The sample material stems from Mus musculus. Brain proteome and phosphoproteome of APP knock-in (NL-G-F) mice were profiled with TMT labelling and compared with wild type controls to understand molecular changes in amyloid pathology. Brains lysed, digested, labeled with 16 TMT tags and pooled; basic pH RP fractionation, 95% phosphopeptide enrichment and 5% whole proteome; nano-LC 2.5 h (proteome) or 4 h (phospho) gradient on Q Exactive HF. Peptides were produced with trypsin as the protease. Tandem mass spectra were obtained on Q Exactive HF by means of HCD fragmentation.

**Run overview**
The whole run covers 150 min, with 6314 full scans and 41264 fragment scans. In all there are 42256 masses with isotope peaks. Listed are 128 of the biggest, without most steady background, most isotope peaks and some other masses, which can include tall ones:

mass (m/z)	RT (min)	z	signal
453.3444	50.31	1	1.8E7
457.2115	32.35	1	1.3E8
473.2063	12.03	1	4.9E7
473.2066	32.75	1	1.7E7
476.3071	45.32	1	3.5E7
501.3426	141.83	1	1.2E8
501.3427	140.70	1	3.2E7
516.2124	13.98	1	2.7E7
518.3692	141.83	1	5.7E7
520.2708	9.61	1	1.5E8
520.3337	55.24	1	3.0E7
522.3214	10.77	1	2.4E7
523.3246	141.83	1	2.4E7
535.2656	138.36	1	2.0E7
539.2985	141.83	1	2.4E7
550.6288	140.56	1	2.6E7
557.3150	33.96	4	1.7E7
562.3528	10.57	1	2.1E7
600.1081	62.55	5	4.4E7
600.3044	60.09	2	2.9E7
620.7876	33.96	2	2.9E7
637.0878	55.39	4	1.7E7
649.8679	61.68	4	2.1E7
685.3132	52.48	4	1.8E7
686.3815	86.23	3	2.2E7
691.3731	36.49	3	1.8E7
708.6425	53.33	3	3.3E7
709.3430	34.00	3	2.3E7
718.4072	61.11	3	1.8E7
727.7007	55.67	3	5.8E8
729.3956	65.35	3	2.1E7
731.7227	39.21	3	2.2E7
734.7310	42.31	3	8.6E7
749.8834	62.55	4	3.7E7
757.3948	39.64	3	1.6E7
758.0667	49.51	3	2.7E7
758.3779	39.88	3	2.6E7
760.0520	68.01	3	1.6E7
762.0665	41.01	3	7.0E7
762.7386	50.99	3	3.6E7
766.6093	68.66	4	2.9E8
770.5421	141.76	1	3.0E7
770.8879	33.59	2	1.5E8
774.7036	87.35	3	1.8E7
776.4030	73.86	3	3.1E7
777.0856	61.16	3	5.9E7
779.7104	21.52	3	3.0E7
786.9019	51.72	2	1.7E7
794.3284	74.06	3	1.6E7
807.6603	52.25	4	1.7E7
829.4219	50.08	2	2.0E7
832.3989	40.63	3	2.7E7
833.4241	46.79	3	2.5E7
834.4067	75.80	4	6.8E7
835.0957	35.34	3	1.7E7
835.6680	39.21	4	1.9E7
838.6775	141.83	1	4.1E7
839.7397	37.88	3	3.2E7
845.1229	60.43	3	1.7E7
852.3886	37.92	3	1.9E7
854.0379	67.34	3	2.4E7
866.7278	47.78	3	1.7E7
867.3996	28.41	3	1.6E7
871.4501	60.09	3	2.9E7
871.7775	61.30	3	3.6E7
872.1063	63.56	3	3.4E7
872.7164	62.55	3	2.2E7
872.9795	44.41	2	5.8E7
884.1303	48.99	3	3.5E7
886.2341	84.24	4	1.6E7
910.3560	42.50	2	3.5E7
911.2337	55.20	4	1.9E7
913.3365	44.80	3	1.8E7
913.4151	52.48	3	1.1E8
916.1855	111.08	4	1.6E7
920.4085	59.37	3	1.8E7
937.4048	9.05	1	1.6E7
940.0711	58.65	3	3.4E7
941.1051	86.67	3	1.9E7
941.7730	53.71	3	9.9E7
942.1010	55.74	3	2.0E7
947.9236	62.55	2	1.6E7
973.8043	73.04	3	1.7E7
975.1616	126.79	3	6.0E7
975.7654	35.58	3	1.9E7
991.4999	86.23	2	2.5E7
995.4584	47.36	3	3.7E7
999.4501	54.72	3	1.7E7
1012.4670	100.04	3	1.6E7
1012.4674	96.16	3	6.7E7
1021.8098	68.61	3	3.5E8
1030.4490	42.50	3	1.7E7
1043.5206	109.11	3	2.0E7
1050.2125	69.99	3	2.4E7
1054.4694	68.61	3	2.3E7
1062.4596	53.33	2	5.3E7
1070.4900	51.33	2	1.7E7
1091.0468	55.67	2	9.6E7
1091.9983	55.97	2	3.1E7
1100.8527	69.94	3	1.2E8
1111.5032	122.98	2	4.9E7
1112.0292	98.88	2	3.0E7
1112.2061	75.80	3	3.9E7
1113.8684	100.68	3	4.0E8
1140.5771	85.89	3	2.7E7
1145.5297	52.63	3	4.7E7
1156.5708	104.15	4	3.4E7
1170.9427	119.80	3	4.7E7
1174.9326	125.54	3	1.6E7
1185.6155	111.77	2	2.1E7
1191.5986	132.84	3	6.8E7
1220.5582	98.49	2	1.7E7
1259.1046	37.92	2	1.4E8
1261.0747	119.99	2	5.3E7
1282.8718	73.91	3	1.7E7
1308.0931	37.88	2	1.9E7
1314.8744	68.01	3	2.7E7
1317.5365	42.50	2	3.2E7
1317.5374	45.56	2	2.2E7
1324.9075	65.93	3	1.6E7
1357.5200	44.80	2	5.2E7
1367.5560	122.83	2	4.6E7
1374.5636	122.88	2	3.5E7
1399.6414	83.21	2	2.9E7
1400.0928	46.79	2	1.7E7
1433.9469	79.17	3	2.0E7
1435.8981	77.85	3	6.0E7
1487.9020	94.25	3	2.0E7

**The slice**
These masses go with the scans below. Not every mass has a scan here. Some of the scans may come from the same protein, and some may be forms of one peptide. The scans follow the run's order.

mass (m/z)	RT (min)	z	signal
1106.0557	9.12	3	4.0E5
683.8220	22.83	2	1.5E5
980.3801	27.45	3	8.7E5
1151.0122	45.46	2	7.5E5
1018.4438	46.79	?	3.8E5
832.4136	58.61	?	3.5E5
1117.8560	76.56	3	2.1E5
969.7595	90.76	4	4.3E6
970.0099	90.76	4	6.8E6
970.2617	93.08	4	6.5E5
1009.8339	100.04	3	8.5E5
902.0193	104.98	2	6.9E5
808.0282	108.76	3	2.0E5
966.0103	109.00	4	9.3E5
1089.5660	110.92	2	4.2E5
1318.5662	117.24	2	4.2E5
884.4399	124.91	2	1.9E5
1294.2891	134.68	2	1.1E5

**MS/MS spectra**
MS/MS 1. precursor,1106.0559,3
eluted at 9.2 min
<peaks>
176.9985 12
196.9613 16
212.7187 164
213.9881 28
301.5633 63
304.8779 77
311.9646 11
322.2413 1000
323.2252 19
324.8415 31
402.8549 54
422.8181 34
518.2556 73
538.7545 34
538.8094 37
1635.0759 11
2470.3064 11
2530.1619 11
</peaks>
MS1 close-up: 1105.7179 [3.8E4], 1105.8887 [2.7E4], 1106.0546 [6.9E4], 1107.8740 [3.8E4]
Interpretation: none found

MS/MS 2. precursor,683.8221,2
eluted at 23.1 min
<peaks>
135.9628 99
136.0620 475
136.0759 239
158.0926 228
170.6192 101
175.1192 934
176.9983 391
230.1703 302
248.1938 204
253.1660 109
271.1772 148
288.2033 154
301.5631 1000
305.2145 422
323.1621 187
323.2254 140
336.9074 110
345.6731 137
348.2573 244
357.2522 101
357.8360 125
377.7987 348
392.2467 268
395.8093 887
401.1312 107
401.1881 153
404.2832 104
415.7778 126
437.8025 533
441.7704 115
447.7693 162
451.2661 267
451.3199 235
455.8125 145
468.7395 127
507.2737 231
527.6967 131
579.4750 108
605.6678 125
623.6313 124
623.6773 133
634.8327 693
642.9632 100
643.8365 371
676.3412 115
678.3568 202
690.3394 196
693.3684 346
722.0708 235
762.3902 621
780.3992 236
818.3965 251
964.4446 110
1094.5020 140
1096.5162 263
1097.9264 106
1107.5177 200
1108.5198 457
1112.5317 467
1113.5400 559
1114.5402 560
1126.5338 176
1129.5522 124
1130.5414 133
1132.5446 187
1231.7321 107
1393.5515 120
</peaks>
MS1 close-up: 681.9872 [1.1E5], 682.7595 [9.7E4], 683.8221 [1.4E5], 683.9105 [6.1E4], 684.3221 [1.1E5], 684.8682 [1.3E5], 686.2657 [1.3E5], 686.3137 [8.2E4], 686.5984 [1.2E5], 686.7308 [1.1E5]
Interpretation: (+304.21)-SDS(+79.97)NQYIR [confident, 99%]
Explained peaks: [(175.1192, "y1"), (634.8327, "prec-H3PO4²⁺"), (762.3902, "y6-H3PO4"), (305.2145, "whole tag"), (693.3684, "y5"), (392.2467, "b1"), (451.2661, "y3"), (818.3965, "b5-H3PO4"), (136.0759, "Y immonium"), (507.2737, "b2"), (158.0926, "y1-NH3"), (690.3394, "b4-H3PO4"), (288.2033, "y2"), (271.1772, "y2-NH3"), (676.3412, "y5-NH3")]

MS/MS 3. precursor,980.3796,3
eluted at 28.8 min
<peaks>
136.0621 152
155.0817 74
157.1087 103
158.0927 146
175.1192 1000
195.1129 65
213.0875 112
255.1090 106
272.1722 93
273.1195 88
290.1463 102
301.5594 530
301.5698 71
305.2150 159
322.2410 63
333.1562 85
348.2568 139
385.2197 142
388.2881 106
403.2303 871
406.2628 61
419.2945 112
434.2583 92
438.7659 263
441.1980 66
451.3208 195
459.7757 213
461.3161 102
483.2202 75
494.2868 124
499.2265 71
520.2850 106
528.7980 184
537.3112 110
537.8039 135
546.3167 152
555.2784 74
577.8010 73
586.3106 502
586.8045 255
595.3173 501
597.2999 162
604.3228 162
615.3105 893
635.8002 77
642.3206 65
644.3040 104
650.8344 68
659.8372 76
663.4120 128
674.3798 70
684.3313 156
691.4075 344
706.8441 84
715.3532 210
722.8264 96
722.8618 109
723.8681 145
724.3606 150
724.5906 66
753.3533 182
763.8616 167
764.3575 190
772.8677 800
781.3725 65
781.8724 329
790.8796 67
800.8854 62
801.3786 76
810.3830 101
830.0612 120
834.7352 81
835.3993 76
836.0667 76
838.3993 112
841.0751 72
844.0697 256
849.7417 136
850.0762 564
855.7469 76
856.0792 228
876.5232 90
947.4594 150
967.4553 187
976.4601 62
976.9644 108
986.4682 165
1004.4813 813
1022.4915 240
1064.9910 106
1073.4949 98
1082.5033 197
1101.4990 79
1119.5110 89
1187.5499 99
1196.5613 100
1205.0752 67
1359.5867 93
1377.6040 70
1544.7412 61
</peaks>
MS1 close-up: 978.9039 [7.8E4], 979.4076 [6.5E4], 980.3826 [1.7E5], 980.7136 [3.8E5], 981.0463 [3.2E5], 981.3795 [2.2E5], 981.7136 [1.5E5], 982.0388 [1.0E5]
Interpretation: no reliable match

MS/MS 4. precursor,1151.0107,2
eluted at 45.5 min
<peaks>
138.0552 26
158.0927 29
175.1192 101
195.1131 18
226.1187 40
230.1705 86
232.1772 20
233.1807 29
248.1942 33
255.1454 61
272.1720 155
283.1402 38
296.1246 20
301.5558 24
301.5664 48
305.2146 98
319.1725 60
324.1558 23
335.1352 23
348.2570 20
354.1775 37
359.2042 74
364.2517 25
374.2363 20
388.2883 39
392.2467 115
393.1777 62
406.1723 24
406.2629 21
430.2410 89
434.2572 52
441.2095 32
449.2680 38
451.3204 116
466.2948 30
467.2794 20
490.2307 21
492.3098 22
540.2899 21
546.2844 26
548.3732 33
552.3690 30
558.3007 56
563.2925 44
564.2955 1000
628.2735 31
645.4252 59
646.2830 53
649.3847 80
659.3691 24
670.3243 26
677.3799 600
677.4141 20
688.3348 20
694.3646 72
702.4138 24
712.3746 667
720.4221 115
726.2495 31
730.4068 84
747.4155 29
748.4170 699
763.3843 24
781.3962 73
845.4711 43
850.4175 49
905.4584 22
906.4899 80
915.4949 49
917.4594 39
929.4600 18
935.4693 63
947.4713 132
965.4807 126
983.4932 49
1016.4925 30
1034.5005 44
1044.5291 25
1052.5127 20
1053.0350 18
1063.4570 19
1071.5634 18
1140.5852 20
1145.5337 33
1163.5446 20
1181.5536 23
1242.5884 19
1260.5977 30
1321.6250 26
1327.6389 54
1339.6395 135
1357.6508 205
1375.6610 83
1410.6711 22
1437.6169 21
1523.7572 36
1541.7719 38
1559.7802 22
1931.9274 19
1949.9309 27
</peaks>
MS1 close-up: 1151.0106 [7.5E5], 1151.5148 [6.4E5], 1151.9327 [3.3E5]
Interpretation: (+304.21)-SGDLAPPES(+79.97)PSS(+79.97)PGQASPR [confident, 98%]
Explained peaks: [(564.2955, "b3"), (748.4170, "b5"), (712.3746, "y7"), (677.3799, "b4"), (272.1720, "y2"), (965.4807, "y10-H3PO4"), (392.2467, "b1"), (720.4221, "a5"), (175.1192, "y1"), (305.2146, "whole tag"), (430.2410, "y4"), (730.4068, "b5-H2O"), (649.3847, "a4"), (359.2042, "y3"), (781.3962, "y8-H3PO4"), (694.3646, "y7-H2O"), (255.1454, "y2-NH3"), (558.3007, "y5"), (845.4711, "b6"), (449.2680, "b2"), (283.1402, "int. PGQ"), (354.1775, "int. PGQA"), (441.2095, "int. PGQAS"), (158.0927, "y1-NH3"), (546.2844, "b3-H2O"), (364.2517, "a1"), (659.3691, "b4-H2O"), (324.1558, "int. PPE"), (540.2899, "y5-H2O"), (1140.5852, "b9-H3PO4"), (1063.4570, "y10"), (195.1131, "int. PP"), (1071.5634, "b8")]

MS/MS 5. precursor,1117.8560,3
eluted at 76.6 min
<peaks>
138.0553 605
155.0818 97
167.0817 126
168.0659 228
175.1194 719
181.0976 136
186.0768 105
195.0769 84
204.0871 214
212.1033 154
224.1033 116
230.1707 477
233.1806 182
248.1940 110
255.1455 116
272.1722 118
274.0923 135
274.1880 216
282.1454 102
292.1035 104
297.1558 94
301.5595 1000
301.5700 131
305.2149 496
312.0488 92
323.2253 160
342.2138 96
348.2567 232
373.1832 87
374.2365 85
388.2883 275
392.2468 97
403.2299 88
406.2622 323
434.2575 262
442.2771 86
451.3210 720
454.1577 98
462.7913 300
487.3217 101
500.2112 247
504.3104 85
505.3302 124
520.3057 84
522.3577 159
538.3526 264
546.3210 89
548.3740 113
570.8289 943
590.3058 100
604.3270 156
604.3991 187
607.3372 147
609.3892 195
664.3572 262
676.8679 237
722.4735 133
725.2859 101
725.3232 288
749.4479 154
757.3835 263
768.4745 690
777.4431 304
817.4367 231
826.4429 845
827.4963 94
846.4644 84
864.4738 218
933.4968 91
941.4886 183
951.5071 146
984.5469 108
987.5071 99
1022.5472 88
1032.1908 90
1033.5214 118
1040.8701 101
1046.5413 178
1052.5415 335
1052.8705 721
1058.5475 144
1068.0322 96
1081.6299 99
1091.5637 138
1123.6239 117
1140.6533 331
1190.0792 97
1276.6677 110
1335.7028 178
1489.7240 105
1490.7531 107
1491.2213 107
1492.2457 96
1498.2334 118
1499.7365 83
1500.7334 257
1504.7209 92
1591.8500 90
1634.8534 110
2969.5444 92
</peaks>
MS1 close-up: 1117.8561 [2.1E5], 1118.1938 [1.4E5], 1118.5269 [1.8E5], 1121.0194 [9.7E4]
Interpretation: (+304.21)-TNSGISSAS(+79.97)GGS(+79.97)TEPTTPDSERPAQALLR [probable, 95%]
Explained peaks: [(570.8289, "y10²⁺"), (826.4429, "y15²⁺"), (175.1194, "y1"), (768.4745, "y7"), (305.2149, "whole tag"), (1140.6533, "y10"), (406.2622, "b1"), (777.4431, "b5"), (462.7913, "y8²⁺"), (664.3572, "b4"), (676.8679, "y12²⁺"), (817.4367, "y15-H2O²⁺"), (864.4738, "b6"), (941.4886, "y17²⁺"), (1335.7028, "y12-NH3"), (749.4479, "a5"), (607.3372, "b3"), (951.5071, "b7"), (1091.5637, "b9-H3PO4"), (1123.6239, "y10-NH3"), (1634.8534, "y15-NH3"), (590.3058, "b3-NH3"), (297.1558, "int. PAQ"), (933.4968, "b7-H2O"), (1022.5472, "b8"), (373.1832, "int. SER"), (520.3057, "b2"), (846.4644, "b6-H2O")]

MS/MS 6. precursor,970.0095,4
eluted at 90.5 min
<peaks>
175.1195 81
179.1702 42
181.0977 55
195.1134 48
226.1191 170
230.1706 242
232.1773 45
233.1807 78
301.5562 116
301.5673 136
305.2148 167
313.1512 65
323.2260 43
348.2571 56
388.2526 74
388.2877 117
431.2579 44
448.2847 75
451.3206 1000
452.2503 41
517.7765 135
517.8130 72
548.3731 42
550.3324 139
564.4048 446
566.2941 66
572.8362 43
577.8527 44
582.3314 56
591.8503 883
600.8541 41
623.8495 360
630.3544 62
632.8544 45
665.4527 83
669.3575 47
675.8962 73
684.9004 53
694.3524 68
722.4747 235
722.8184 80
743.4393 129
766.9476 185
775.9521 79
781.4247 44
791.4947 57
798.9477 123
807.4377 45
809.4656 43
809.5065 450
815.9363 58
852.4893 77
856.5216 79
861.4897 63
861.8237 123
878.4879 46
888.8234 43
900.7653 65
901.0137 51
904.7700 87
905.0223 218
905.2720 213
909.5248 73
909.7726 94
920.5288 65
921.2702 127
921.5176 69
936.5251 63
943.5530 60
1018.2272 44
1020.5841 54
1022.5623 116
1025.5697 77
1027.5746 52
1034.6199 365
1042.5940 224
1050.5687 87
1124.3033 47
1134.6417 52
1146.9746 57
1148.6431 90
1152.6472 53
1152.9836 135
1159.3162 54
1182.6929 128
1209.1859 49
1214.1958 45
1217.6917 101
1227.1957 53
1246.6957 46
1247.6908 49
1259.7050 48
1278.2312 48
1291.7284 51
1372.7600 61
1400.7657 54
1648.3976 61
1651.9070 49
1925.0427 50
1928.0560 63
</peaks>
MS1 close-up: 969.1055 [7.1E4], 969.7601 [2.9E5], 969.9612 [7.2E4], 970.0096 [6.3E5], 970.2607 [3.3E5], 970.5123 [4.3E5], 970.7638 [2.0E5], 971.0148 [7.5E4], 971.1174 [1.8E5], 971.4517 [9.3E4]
Interpretation: (+304.21)-M(+15.99)NQLLSRT(+79.97)PALS(+79.97)PQRPLTTQQPQSGTLK(+304.21) with an M+1 precursor [probable, 95%]
Explained peaks: [(451.3206, "y1"), (809.5065, "y5"), (564.4048, "y2"), (1034.6199, "y7"), (623.8495, "b8-H3PO4²⁺"), (722.4747, "y4"), (1042.5940, "y16²⁺"), (305.2148, "whole tag"), (743.4393, "b4-CH4SO"), (1217.6917, "y20-H3PO4²⁺"), (665.4527, "y3"), (856.5216, "b5-CH4SO"), (517.8130, "y7²⁺"), (921.5176, "y14-NH3²⁺"), (694.3524, "b3"), (566.2941, "b2"), (920.5288, "b5"), (313.1512, "int. PQS"), (630.3544, "b3-CH4SO"), (943.5530, "b6-CH4SO"), (791.4947, "y5-H2O"), (582.3314, "b7²⁺"), (1247.6908, "b8-H3PO4 iso1"), (669.3575, "int. PLTTQQ"), (1246.6957, "b8-H3PO4"), (807.4377, "b4"), (572.8362, "y8-H2O²⁺"), (452.2503, "b1")]

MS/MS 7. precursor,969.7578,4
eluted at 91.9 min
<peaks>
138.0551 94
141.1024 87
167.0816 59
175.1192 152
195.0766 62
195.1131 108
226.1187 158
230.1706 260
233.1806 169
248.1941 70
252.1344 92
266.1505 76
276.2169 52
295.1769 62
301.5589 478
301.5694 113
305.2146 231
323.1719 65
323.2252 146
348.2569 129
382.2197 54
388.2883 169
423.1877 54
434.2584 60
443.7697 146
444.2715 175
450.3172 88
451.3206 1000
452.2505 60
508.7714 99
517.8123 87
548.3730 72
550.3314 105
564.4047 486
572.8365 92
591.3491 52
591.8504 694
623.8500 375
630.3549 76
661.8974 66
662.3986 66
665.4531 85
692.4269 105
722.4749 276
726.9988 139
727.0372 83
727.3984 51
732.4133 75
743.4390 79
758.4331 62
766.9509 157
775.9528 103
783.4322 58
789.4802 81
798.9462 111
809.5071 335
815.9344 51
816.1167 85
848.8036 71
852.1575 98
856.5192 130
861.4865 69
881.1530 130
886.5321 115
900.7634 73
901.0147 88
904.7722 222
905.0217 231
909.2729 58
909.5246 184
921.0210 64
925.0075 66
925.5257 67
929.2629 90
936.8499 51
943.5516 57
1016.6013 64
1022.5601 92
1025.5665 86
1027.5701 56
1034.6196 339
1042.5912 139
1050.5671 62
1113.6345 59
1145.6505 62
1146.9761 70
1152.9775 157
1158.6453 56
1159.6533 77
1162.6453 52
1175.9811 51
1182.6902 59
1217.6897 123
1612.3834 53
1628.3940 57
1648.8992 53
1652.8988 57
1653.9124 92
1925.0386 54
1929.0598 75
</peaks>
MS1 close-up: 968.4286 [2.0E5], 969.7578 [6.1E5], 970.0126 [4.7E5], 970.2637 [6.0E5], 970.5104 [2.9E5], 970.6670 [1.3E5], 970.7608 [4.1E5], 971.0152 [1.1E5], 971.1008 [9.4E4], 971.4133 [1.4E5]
Interpretation: (+304.21)-M(+15.99)NQLLSRT(+79.97)PALS(+79.97)PQRPLTTQQPQSGTLK(+304.21) [likely, 80%] / (+304.21)-M(+15.99)NQLLS(+79.97)RTPALS(+79.97)PQRPLTTQQPQSGTLK(+304.21) [unlikely, 5%]
The peaks do not settle the modification site.
Explained peaks for the first candidate: [(451.3206, "y1"), (564.4047, "y2"), (623.8500, "b8-H3PO4²⁺"), (1034.6196, "y7"), (809.5071, "y5"), (722.4749, "y4"), (305.2146, "whole tag"), (1042.5912, "y16²⁺"), (856.5192, "b5-CH4SO"), (1217.6897, "y20-H3PO4²⁺"), (572.8365, "y8-H2O²⁺"), (517.8123, "y7²⁺"), (665.4531, "y3"), (743.4390, "b4-CH4SO"), (630.3549, "b3-CH4SO"), (1016.6013, "y7-H2O"), (1145.6505, "b7-H2O"), (452.2505, "b1"), (943.5516, "b6-CH4SO"), (382.2197, "int. PQR")]

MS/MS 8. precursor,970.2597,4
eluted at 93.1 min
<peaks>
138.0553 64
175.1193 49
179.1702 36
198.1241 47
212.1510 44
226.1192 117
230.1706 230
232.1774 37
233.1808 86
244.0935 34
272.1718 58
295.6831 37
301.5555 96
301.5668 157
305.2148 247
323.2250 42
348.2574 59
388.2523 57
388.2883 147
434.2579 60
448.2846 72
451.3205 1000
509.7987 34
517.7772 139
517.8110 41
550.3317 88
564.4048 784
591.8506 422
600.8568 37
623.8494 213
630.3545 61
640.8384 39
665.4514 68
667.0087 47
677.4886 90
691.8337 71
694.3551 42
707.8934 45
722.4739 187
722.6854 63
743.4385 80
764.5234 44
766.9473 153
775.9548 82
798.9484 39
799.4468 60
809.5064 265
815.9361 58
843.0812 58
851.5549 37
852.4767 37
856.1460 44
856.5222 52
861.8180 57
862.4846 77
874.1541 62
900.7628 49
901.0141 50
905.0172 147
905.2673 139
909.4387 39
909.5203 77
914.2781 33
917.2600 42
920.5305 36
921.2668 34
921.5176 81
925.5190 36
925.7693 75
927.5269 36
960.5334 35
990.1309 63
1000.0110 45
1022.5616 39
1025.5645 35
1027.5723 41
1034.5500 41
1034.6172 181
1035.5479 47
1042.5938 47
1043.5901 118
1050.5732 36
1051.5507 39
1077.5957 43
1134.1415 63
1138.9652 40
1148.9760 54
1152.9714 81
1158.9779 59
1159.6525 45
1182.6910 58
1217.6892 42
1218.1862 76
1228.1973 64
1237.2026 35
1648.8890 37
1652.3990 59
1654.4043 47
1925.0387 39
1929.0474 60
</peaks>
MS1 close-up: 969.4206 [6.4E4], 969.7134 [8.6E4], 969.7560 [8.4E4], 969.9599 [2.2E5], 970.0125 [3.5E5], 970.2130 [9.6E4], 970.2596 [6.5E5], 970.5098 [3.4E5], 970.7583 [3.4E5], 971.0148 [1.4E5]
Interpretation: (+304.21)-M(+15.99)NQLLSRT(+79.97)PALS(+79.97)PQRPLTTQQPQSGTLK(+304.21) with an M+2 precursor [likely, 70%] / (+304.21)-M(+15.99)NQLLS(+79.97)RTPALS(+79.97)PQRPLTTQQPQSGTLK(+304.21) with an M+2 precursor [unlikely, 15%]
The peaks do not settle the modification site.
Explained peaks for the first candidate: [(451.3205, "y1"), (564.4048, "y2"), (809.5064, "y5"), (305.2148, "whole tag"), (623.8494, "b8-H3PO4²⁺"), (722.4739, "y4"), (1034.6172, "y7"), (921.5176, "y14-NH3²⁺"), (743.4385, "b4-CH4SO"), (1218.1862, "y20-H3PO4²⁺ iso1"), (665.4514, "y3"), (630.3545, "b3-CH4SO"), (856.5222, "b5-CH4SO"), (1042.5938, "y16²⁺"), (707.8934, "b10-H3PO4²⁺"), (694.3551, "b3"), (1217.6892, "y20-H3PO4²⁺"), (517.8110, "y7²⁺")]

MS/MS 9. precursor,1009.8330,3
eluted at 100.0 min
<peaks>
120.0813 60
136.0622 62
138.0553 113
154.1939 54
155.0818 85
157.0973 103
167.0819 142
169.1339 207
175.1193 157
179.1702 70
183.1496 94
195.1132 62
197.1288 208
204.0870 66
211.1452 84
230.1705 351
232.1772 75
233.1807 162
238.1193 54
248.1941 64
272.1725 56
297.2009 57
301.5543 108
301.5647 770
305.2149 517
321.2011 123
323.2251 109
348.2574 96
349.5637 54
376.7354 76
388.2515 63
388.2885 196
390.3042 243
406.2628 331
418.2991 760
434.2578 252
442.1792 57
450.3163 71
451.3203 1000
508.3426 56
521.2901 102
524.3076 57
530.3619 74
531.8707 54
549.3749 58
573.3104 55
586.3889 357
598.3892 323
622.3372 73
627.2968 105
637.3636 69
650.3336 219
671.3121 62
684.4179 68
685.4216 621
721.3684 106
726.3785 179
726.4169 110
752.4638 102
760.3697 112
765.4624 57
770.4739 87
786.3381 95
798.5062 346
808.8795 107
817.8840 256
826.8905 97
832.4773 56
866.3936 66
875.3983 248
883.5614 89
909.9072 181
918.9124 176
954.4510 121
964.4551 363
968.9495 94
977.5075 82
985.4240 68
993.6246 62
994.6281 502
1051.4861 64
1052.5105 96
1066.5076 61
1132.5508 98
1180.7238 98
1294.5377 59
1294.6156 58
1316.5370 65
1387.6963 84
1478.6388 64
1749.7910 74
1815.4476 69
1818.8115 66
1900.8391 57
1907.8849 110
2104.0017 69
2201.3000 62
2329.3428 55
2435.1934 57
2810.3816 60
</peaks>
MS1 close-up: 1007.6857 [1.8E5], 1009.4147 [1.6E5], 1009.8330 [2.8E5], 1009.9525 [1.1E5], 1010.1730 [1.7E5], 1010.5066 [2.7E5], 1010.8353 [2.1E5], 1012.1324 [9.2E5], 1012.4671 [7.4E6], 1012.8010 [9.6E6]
Interpretation: (+304.21)-ESEAQDSVSRGS(+79.97)DDSVPVISFK(+304.21) [possible, 55%] / (+304.21)-ESEAQDSVS(+79.97)RGSDDSVPVISFK(+304.21) [possible, 40%]
The peaks do not settle the modification site.
Explained peaks for the first candidate: [(451.3203, "y1"), (685.4216, "y3"), (305.2149, "whole tag"), (994.6281, "y6"), (964.4551, "b6"), (798.5062, "y4"), (406.2628, "a1"), (598.3892, "y2"), (817.8840, "b13-H3PO4²⁺"), (434.2578, "b1"), (875.3983, "b14-H3PO4²⁺"), (650.3336, "b3"), (918.9124, "b15-H3PO4²⁺"), (760.3697, "b12-H3PO4²⁺"), (721.3684, "b4"), (521.2901, "b2"), (1180.7238, "y8"), (1132.5508, "b8-H2O"), (1749.7910, "b14-H3PO4"), (622.3372, "a3"), (1051.4861, "b7"), (1066.5076, "b18-H3PO4²⁺"), (120.0813, "F immonium")]

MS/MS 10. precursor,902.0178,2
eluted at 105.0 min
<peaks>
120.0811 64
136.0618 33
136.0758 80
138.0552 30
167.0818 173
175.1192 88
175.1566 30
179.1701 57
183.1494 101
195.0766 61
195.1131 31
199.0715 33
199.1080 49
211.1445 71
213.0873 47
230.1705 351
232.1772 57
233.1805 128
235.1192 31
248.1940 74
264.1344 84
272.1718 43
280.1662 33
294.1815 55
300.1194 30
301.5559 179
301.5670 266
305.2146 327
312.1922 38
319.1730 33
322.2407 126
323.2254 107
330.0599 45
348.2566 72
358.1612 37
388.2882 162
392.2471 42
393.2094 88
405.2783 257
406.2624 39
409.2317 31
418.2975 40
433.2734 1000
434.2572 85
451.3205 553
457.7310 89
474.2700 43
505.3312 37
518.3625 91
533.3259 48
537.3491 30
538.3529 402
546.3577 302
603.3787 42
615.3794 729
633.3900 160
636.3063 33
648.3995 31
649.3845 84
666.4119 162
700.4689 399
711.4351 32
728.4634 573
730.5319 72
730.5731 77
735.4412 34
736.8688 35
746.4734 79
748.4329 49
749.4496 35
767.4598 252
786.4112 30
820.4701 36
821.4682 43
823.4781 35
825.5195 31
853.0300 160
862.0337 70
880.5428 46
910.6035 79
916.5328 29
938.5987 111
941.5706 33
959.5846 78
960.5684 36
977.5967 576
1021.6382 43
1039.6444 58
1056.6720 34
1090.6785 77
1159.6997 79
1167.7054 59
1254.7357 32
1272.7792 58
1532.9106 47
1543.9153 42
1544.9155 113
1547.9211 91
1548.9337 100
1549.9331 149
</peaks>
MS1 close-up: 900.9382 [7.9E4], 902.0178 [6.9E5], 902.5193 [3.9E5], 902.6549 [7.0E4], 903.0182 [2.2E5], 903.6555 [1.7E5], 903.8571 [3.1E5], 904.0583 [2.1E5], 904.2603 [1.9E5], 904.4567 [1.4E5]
Interpretation: (+304.21)-QLS(+79.97)LPLTQSK(+304.21) [confident, 99%]
Explained peaks: [(433.2734, "b1"), (615.3794, "b3-H3PO4"), (977.5967, "y6"), (728.4634, "b4-H3PO4"), (451.3205, "y1"), (538.3529, "y2"), (305.2146, "whole tag"), (546.3577, "b2"), (405.2783, "a1"), (767.4598, "y4"), (666.4119, "y3"), (853.0300, "prec-H3PO4²⁺"), (938.5987, "b6-H3PO4"), (183.1494, "int. LP-CO"), (518.3625, "a2"), (649.3845, "y3-NH3"), (1159.6997, "y8-H3PO4"), (959.5846, "y6-H2O"), (1090.6785, "y7"), (211.1445, "int. LP"), (1167.7054, "b8-H3PO4"), (1039.6444, "b7-H3PO4"), (1272.7792, "y9-H3PO4"), (294.1815, "int. PLT-H2O"), (880.5428, "y5"), (312.1922, "int. PLT"), (960.5684, "y6-NH3"), (749.4496, "y4-H2O"), (1254.7357, "b9-H3PO4"), (648.3995, "y3-H2O"), (825.5195, "b5-H3PO4")]

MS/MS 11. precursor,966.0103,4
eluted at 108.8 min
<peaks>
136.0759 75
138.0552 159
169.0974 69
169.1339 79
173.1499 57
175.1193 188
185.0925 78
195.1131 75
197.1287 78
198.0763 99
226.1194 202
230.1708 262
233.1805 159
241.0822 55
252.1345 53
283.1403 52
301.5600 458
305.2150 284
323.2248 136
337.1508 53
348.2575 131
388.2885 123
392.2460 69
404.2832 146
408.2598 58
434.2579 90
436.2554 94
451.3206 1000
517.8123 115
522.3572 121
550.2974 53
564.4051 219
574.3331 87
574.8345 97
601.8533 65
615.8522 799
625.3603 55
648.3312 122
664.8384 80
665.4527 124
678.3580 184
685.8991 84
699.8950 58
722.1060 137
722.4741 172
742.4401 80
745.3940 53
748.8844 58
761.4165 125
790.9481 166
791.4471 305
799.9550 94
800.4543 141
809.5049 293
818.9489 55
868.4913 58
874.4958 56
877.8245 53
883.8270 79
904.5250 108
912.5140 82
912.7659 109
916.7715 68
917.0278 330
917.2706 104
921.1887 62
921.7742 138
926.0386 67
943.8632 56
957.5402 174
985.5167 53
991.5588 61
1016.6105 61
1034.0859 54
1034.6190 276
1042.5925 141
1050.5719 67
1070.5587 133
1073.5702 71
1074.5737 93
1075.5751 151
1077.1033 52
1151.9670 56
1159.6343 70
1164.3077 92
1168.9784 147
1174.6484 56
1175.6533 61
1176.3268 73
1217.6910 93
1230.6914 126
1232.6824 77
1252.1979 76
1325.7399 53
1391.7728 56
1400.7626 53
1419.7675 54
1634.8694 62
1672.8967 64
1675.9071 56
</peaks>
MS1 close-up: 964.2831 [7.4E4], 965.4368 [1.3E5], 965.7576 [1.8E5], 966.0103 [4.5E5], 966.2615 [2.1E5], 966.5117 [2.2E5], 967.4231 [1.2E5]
Interpretation: (+304.21)-MNQLLSRT(+79.97)PALS(+79.97)PQRPLTTQQPQSGTLK(+304.21) with an M+1 precursor [possible, 50%] / (+304.21)-MNQLLSRT(+79.97)PALSPQRPLT(+79.97)TQQPQSGTLK(+304.21) with an M+1 precursor [unlikely, 30%] / (+304.21)-MNQLLSRT(+79.97)PALSPQRPLTT(+79.97)QQPQSGTLK(+304.21) with an M+1 precursor [unlikely, 20%]
The peaks do not settle the modification site.
Explained peaks for the first candidate: [(451.3206, "y1"), (615.8522, "b8-H3PO4²⁺"), (791.4471, "b4"), (809.5049, "y5"), (305.2150, "whole tag"), (1034.6190, "y7"), (564.4051, "y2"), (678.3580, "b3"), (722.4741, "y4"), (1042.5925, "y16²⁺"), (1230.6914, "b8-H3PO4"), (665.4527, "y3"), (517.8123, "y7²⁺"), (904.5250, "b5"), (574.8345, "b7²⁺ iso1"), (436.2554, "b1"), (1217.6910, "y20-H3PO4²⁺"), (574.3331, "b7²⁺"), (664.8384, "b8²⁺"), (991.5588, "b6"), (1016.6105, "y7-H2O"), (748.8844, "b10²⁺"), (699.8950, "b10-H3PO4²⁺"), (408.2598, "a1"), (1391.7728, "y10"), (1034.0859, "y16-NH3²⁺"), (550.2974, "b2"), (1077.1033, "y17-H3PO4²⁺")]

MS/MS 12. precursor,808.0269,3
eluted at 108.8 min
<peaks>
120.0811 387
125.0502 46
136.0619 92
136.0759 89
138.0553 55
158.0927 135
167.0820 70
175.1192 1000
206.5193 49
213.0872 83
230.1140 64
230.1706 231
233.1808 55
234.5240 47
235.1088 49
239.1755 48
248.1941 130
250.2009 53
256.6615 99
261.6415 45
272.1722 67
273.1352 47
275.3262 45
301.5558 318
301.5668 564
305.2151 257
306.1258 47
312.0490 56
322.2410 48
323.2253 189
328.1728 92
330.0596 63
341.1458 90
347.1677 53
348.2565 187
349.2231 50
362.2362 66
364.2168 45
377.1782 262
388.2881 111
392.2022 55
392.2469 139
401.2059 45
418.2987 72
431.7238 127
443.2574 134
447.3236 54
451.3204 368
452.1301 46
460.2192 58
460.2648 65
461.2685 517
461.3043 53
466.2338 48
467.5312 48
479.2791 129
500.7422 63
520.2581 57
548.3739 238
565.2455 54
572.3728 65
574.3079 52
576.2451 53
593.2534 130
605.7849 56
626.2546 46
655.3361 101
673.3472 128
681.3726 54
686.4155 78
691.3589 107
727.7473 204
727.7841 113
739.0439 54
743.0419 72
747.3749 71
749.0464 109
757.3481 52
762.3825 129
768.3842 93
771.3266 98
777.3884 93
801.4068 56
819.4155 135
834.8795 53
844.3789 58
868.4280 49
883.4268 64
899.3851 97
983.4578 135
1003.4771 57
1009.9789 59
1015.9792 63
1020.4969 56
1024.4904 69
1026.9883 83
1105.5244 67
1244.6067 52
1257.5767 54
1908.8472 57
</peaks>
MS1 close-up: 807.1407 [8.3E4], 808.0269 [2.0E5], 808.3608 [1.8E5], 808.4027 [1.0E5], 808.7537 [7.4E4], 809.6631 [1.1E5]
Interpretation: (+304.21)-SS(+79.97)PDQFLFSS(+79.97)LRSESDR [probable, 90%] / (+304.21)-SS(+79.97)PDQFLFS(+79.97)SLRSESDR [unlikely, 5%]
The peaks do not settle the modification site.
Explained peaks for the first candidate: [(175.1192, "y1"), (461.2685, "b2-H3PO4"), (120.0811, "F immonium"), (377.1782, "y3"), (305.2151, "whole tag"), (392.2469, "b1"), (158.0927, "y1-NH3"), (593.2534, "y5"), (673.3472, "b4-H3PO4"), (431.7238, "y7²⁺"), (771.3266, "b4"), (899.3851, "b5"), (777.3884, "y13-H3PO4²⁺"), (341.1458, "int. PDQ"), (883.4268, "y15-H3PO4²⁺"), (460.2192, "int. RSES"), (801.4068, "b5-H3PO4"), (466.2338, "y8-H3PO4²⁺")]

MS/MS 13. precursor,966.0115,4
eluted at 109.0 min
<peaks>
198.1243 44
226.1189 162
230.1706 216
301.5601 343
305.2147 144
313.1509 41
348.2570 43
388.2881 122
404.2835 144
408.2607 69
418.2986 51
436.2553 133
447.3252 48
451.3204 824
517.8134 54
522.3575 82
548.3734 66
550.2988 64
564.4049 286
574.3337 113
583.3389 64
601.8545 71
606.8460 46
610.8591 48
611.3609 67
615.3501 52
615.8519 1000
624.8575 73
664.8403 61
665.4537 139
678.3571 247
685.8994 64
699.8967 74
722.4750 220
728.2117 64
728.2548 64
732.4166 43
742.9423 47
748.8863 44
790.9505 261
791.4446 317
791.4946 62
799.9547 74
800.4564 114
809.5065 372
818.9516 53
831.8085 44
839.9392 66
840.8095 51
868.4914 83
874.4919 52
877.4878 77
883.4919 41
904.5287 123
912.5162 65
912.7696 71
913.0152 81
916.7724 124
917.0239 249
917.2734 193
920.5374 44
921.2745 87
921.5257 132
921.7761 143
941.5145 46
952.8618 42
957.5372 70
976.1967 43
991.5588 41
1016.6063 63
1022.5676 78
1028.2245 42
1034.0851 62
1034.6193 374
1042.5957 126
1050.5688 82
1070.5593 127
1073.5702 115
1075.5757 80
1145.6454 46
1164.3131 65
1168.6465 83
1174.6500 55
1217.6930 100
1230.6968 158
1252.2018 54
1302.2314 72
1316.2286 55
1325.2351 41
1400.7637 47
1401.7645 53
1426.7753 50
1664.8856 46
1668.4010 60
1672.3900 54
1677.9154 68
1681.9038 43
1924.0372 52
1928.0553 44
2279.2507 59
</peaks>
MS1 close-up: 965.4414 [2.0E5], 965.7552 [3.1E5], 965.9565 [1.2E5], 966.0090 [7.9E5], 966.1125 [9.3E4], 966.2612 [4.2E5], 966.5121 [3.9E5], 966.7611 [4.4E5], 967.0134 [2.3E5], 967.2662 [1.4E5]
Interpretation: (+304.21)-MNQLLSRT(+79.97)PALS(+79.97)PQRPLTTQQPQSGTLK(+304.21) with an M+1 precursor [probable, 95%]
Explained peaks: [(615.8519, "b8-H3PO4²⁺"), (451.3204, "y1"), (1034.6193, "y7"), (809.5065, "y5"), (791.4446, "b4"), (564.4049, "y2"), (678.3571, "b3"), (722.4750, "y4"), (226.1189, "int. PQ"), (1230.6968, "b8-H3PO4"), (305.2147, "whole tag"), (665.4537, "y3"), (436.2553, "b1"), (921.5257, "y14-NH3²⁺"), (1042.5957, "y16²⁺"), (904.5287, "b5"), (574.3337, "b7²⁺"), (1217.6930, "y20-H3PO4²⁺"), (699.8967, "b10-H3PO4²⁺"), (408.2607, "a1"), (839.9392, "b12-H3PO4²⁺"), (550.2988, "b2"), (1016.6063, "y7-H2O"), (1034.0851, "y16-NH3²⁺"), (791.4946, "y5-H2O"), (664.8403, "b8²⁺"), (517.8134, "y7²⁺"), (1145.6454, "y8-NH3"), (198.1243, "int. PQ-CO"), (748.8863, "b10²⁺"), (920.5374, "y6-NH3"), (313.1509, "int. PQS"), (991.5588, "b6")]

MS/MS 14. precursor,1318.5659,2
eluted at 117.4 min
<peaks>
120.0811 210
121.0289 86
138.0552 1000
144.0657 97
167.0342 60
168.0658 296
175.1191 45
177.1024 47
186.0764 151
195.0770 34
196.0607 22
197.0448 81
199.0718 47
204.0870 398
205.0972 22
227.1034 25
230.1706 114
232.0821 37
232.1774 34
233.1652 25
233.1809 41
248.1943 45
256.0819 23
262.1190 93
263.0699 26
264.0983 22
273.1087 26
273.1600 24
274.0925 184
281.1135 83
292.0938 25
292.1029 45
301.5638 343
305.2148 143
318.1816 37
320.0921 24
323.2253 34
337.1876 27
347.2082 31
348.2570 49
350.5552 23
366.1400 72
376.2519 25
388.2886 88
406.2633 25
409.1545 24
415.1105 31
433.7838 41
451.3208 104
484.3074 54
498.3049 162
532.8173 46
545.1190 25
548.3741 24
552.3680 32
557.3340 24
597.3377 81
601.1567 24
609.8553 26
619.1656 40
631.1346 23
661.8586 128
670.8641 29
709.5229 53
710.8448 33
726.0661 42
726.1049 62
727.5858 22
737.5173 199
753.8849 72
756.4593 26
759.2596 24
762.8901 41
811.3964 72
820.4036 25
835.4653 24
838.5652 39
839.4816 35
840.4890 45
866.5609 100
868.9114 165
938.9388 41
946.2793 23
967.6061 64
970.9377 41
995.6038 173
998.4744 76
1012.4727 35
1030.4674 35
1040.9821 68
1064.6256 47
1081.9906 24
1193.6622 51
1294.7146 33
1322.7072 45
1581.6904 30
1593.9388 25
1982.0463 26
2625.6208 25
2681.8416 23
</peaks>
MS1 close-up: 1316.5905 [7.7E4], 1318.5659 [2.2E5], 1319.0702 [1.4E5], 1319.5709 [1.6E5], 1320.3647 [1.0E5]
Interpretation: no reliable match

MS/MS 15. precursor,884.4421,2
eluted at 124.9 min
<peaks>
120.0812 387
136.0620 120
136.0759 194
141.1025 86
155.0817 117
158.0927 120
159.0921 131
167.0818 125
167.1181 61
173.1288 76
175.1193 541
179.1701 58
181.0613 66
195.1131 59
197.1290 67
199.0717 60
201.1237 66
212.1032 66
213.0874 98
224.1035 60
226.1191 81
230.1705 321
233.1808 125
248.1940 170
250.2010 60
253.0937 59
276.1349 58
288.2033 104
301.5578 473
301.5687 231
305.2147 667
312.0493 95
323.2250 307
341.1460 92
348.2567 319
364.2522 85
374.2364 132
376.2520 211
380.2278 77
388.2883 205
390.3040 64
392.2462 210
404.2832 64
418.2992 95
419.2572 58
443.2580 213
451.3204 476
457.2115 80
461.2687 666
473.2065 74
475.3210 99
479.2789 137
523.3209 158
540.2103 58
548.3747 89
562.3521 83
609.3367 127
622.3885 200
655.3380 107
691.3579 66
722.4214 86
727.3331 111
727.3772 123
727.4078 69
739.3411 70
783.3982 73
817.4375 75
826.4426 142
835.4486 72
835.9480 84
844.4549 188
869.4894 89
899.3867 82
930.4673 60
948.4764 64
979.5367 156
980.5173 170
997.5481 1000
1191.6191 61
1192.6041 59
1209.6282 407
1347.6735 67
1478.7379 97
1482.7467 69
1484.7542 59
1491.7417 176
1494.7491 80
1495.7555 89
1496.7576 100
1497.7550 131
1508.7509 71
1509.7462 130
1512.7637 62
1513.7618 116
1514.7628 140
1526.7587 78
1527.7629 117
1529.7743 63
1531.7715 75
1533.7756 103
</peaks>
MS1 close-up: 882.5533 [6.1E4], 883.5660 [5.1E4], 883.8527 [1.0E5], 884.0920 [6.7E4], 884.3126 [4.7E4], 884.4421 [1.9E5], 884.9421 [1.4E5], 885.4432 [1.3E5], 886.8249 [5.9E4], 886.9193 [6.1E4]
Relative to scan 12, this peptide measures about 654.19 Da lighter. Recurring here: that scan's b1, b5 and y1.
Interpretation: (+304.21)-SS(+79.97)PDQFLFSSLR [probable, 90%]
Explained peaks: [(997.5481, "y8"), (305.2147, "whole tag"), (461.2687, "b2-H3PO4"), (175.1193, "y1"), (1209.6282, "y10"), (120.0812, "F immonium"), (392.2462, "b1"), (980.5173, "y8-NH3"), (979.5367, "y8-H2O"), (609.3367, "y5"), (158.0927, "y1-NH3"), (288.2033, "y2"), (341.1460, "int. PDQ"), (869.4894, "y7"), (722.4214, "y6"), (364.2522, "a1"), (835.9480, "prec-H3PO4²⁺ iso1"), (899.3867, "b5"), (835.4486, "prec-H3PO4²⁺"), (948.4764, "b6-H3PO4"), (1191.6191, "y10-H2O"), (1192.6041, "y10-NH3")]

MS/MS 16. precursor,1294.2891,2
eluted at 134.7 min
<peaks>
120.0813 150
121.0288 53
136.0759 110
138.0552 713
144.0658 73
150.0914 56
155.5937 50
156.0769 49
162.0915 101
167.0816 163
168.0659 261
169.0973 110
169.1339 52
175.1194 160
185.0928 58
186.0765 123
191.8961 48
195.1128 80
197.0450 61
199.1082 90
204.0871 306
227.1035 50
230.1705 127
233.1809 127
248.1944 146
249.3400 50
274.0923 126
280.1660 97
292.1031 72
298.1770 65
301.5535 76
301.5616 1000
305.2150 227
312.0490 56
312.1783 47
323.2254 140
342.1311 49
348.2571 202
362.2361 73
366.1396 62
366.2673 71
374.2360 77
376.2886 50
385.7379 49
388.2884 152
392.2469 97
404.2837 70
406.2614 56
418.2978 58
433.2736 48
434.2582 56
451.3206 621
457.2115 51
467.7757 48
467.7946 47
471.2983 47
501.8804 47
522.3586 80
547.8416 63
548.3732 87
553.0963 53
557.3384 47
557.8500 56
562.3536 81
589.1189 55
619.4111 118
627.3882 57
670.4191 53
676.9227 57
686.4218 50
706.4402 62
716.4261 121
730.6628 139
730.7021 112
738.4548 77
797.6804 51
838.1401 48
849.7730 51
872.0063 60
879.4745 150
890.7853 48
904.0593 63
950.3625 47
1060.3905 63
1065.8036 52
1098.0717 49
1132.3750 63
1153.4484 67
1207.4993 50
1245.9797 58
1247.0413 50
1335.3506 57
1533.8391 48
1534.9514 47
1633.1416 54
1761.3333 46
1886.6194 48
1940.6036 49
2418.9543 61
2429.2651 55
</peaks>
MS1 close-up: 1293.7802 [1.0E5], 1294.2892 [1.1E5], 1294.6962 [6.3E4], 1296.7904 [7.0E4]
Interpretation: none found

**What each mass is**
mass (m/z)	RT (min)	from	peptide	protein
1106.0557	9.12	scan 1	unassigned	-
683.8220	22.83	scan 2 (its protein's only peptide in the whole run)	(+304.21)-SDS(+79.97)NQYIR	Evi5 (rests on one peptide)
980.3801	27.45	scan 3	unassigned	-
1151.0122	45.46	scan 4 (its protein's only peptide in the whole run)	(+304.21)-SGDLAPPES(+79.97)PSS(+79.97)PGQASPR	Spata2l (rests on one peptide)
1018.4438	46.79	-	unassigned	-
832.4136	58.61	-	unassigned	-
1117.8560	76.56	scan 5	(+304.21)-TNSGISSAS(+79.97)GGS(+79.97)TEPTTPDSERPAQALLR	Ralgapb
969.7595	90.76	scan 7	(+304.21)-M(+15.99)NQLLSRT(+79.97)PALS(+79.97)PQRPLTTQQPQSGTLK(+304.21) (site uncertain)	Syn2
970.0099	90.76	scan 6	(+304.21)-M(+15.99)NQLLSRT(+79.97)PALS(+79.97)PQRPLTTQQPQSGTLK(+304.21) with an M+1 precursor	Syn2
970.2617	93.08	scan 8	(+304.21)-M(+15.99)NQLLSRT(+79.97)PALS(+79.97)PQRPLTTQQPQSGTLK(+304.21) with an M+2 precursor (site uncertain)	Syn2
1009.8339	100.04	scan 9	(+304.21)-ESEAQDSVSRGS(+79.97)DDSVPVISFK(+304.21) (site uncertain)	Rps6kc1
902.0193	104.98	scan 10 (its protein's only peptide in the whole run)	(+304.21)-QLS(+79.97)LPLTQSK(+304.21)	Mtmr12 (rests on one peptide)
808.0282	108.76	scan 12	(+304.21)-SS(+79.97)PDQFLFSS(+79.97)LRSESDR (site uncertain)	Rps6kc1
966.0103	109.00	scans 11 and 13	(+304.21)-MNQLLSRT(+79.97)PALS(+79.97)PQRPLTTQQPQSGTLK(+304.21) with an M+1 precursor	Syn2
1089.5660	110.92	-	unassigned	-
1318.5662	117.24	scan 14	unassigned	-
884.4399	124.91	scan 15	(+304.21)-SS(+79.97)PDQFLFSSLR	Rps6kc1
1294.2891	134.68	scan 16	unassigned	-

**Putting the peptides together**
- Scans 9, 12 and 15: 3 peptides of Ribosomal protein S6 kinase delta-1 (Rps6kc1, Q8BLK9). These scans cover residues 647-668 and 778-794 of its 1056 residues.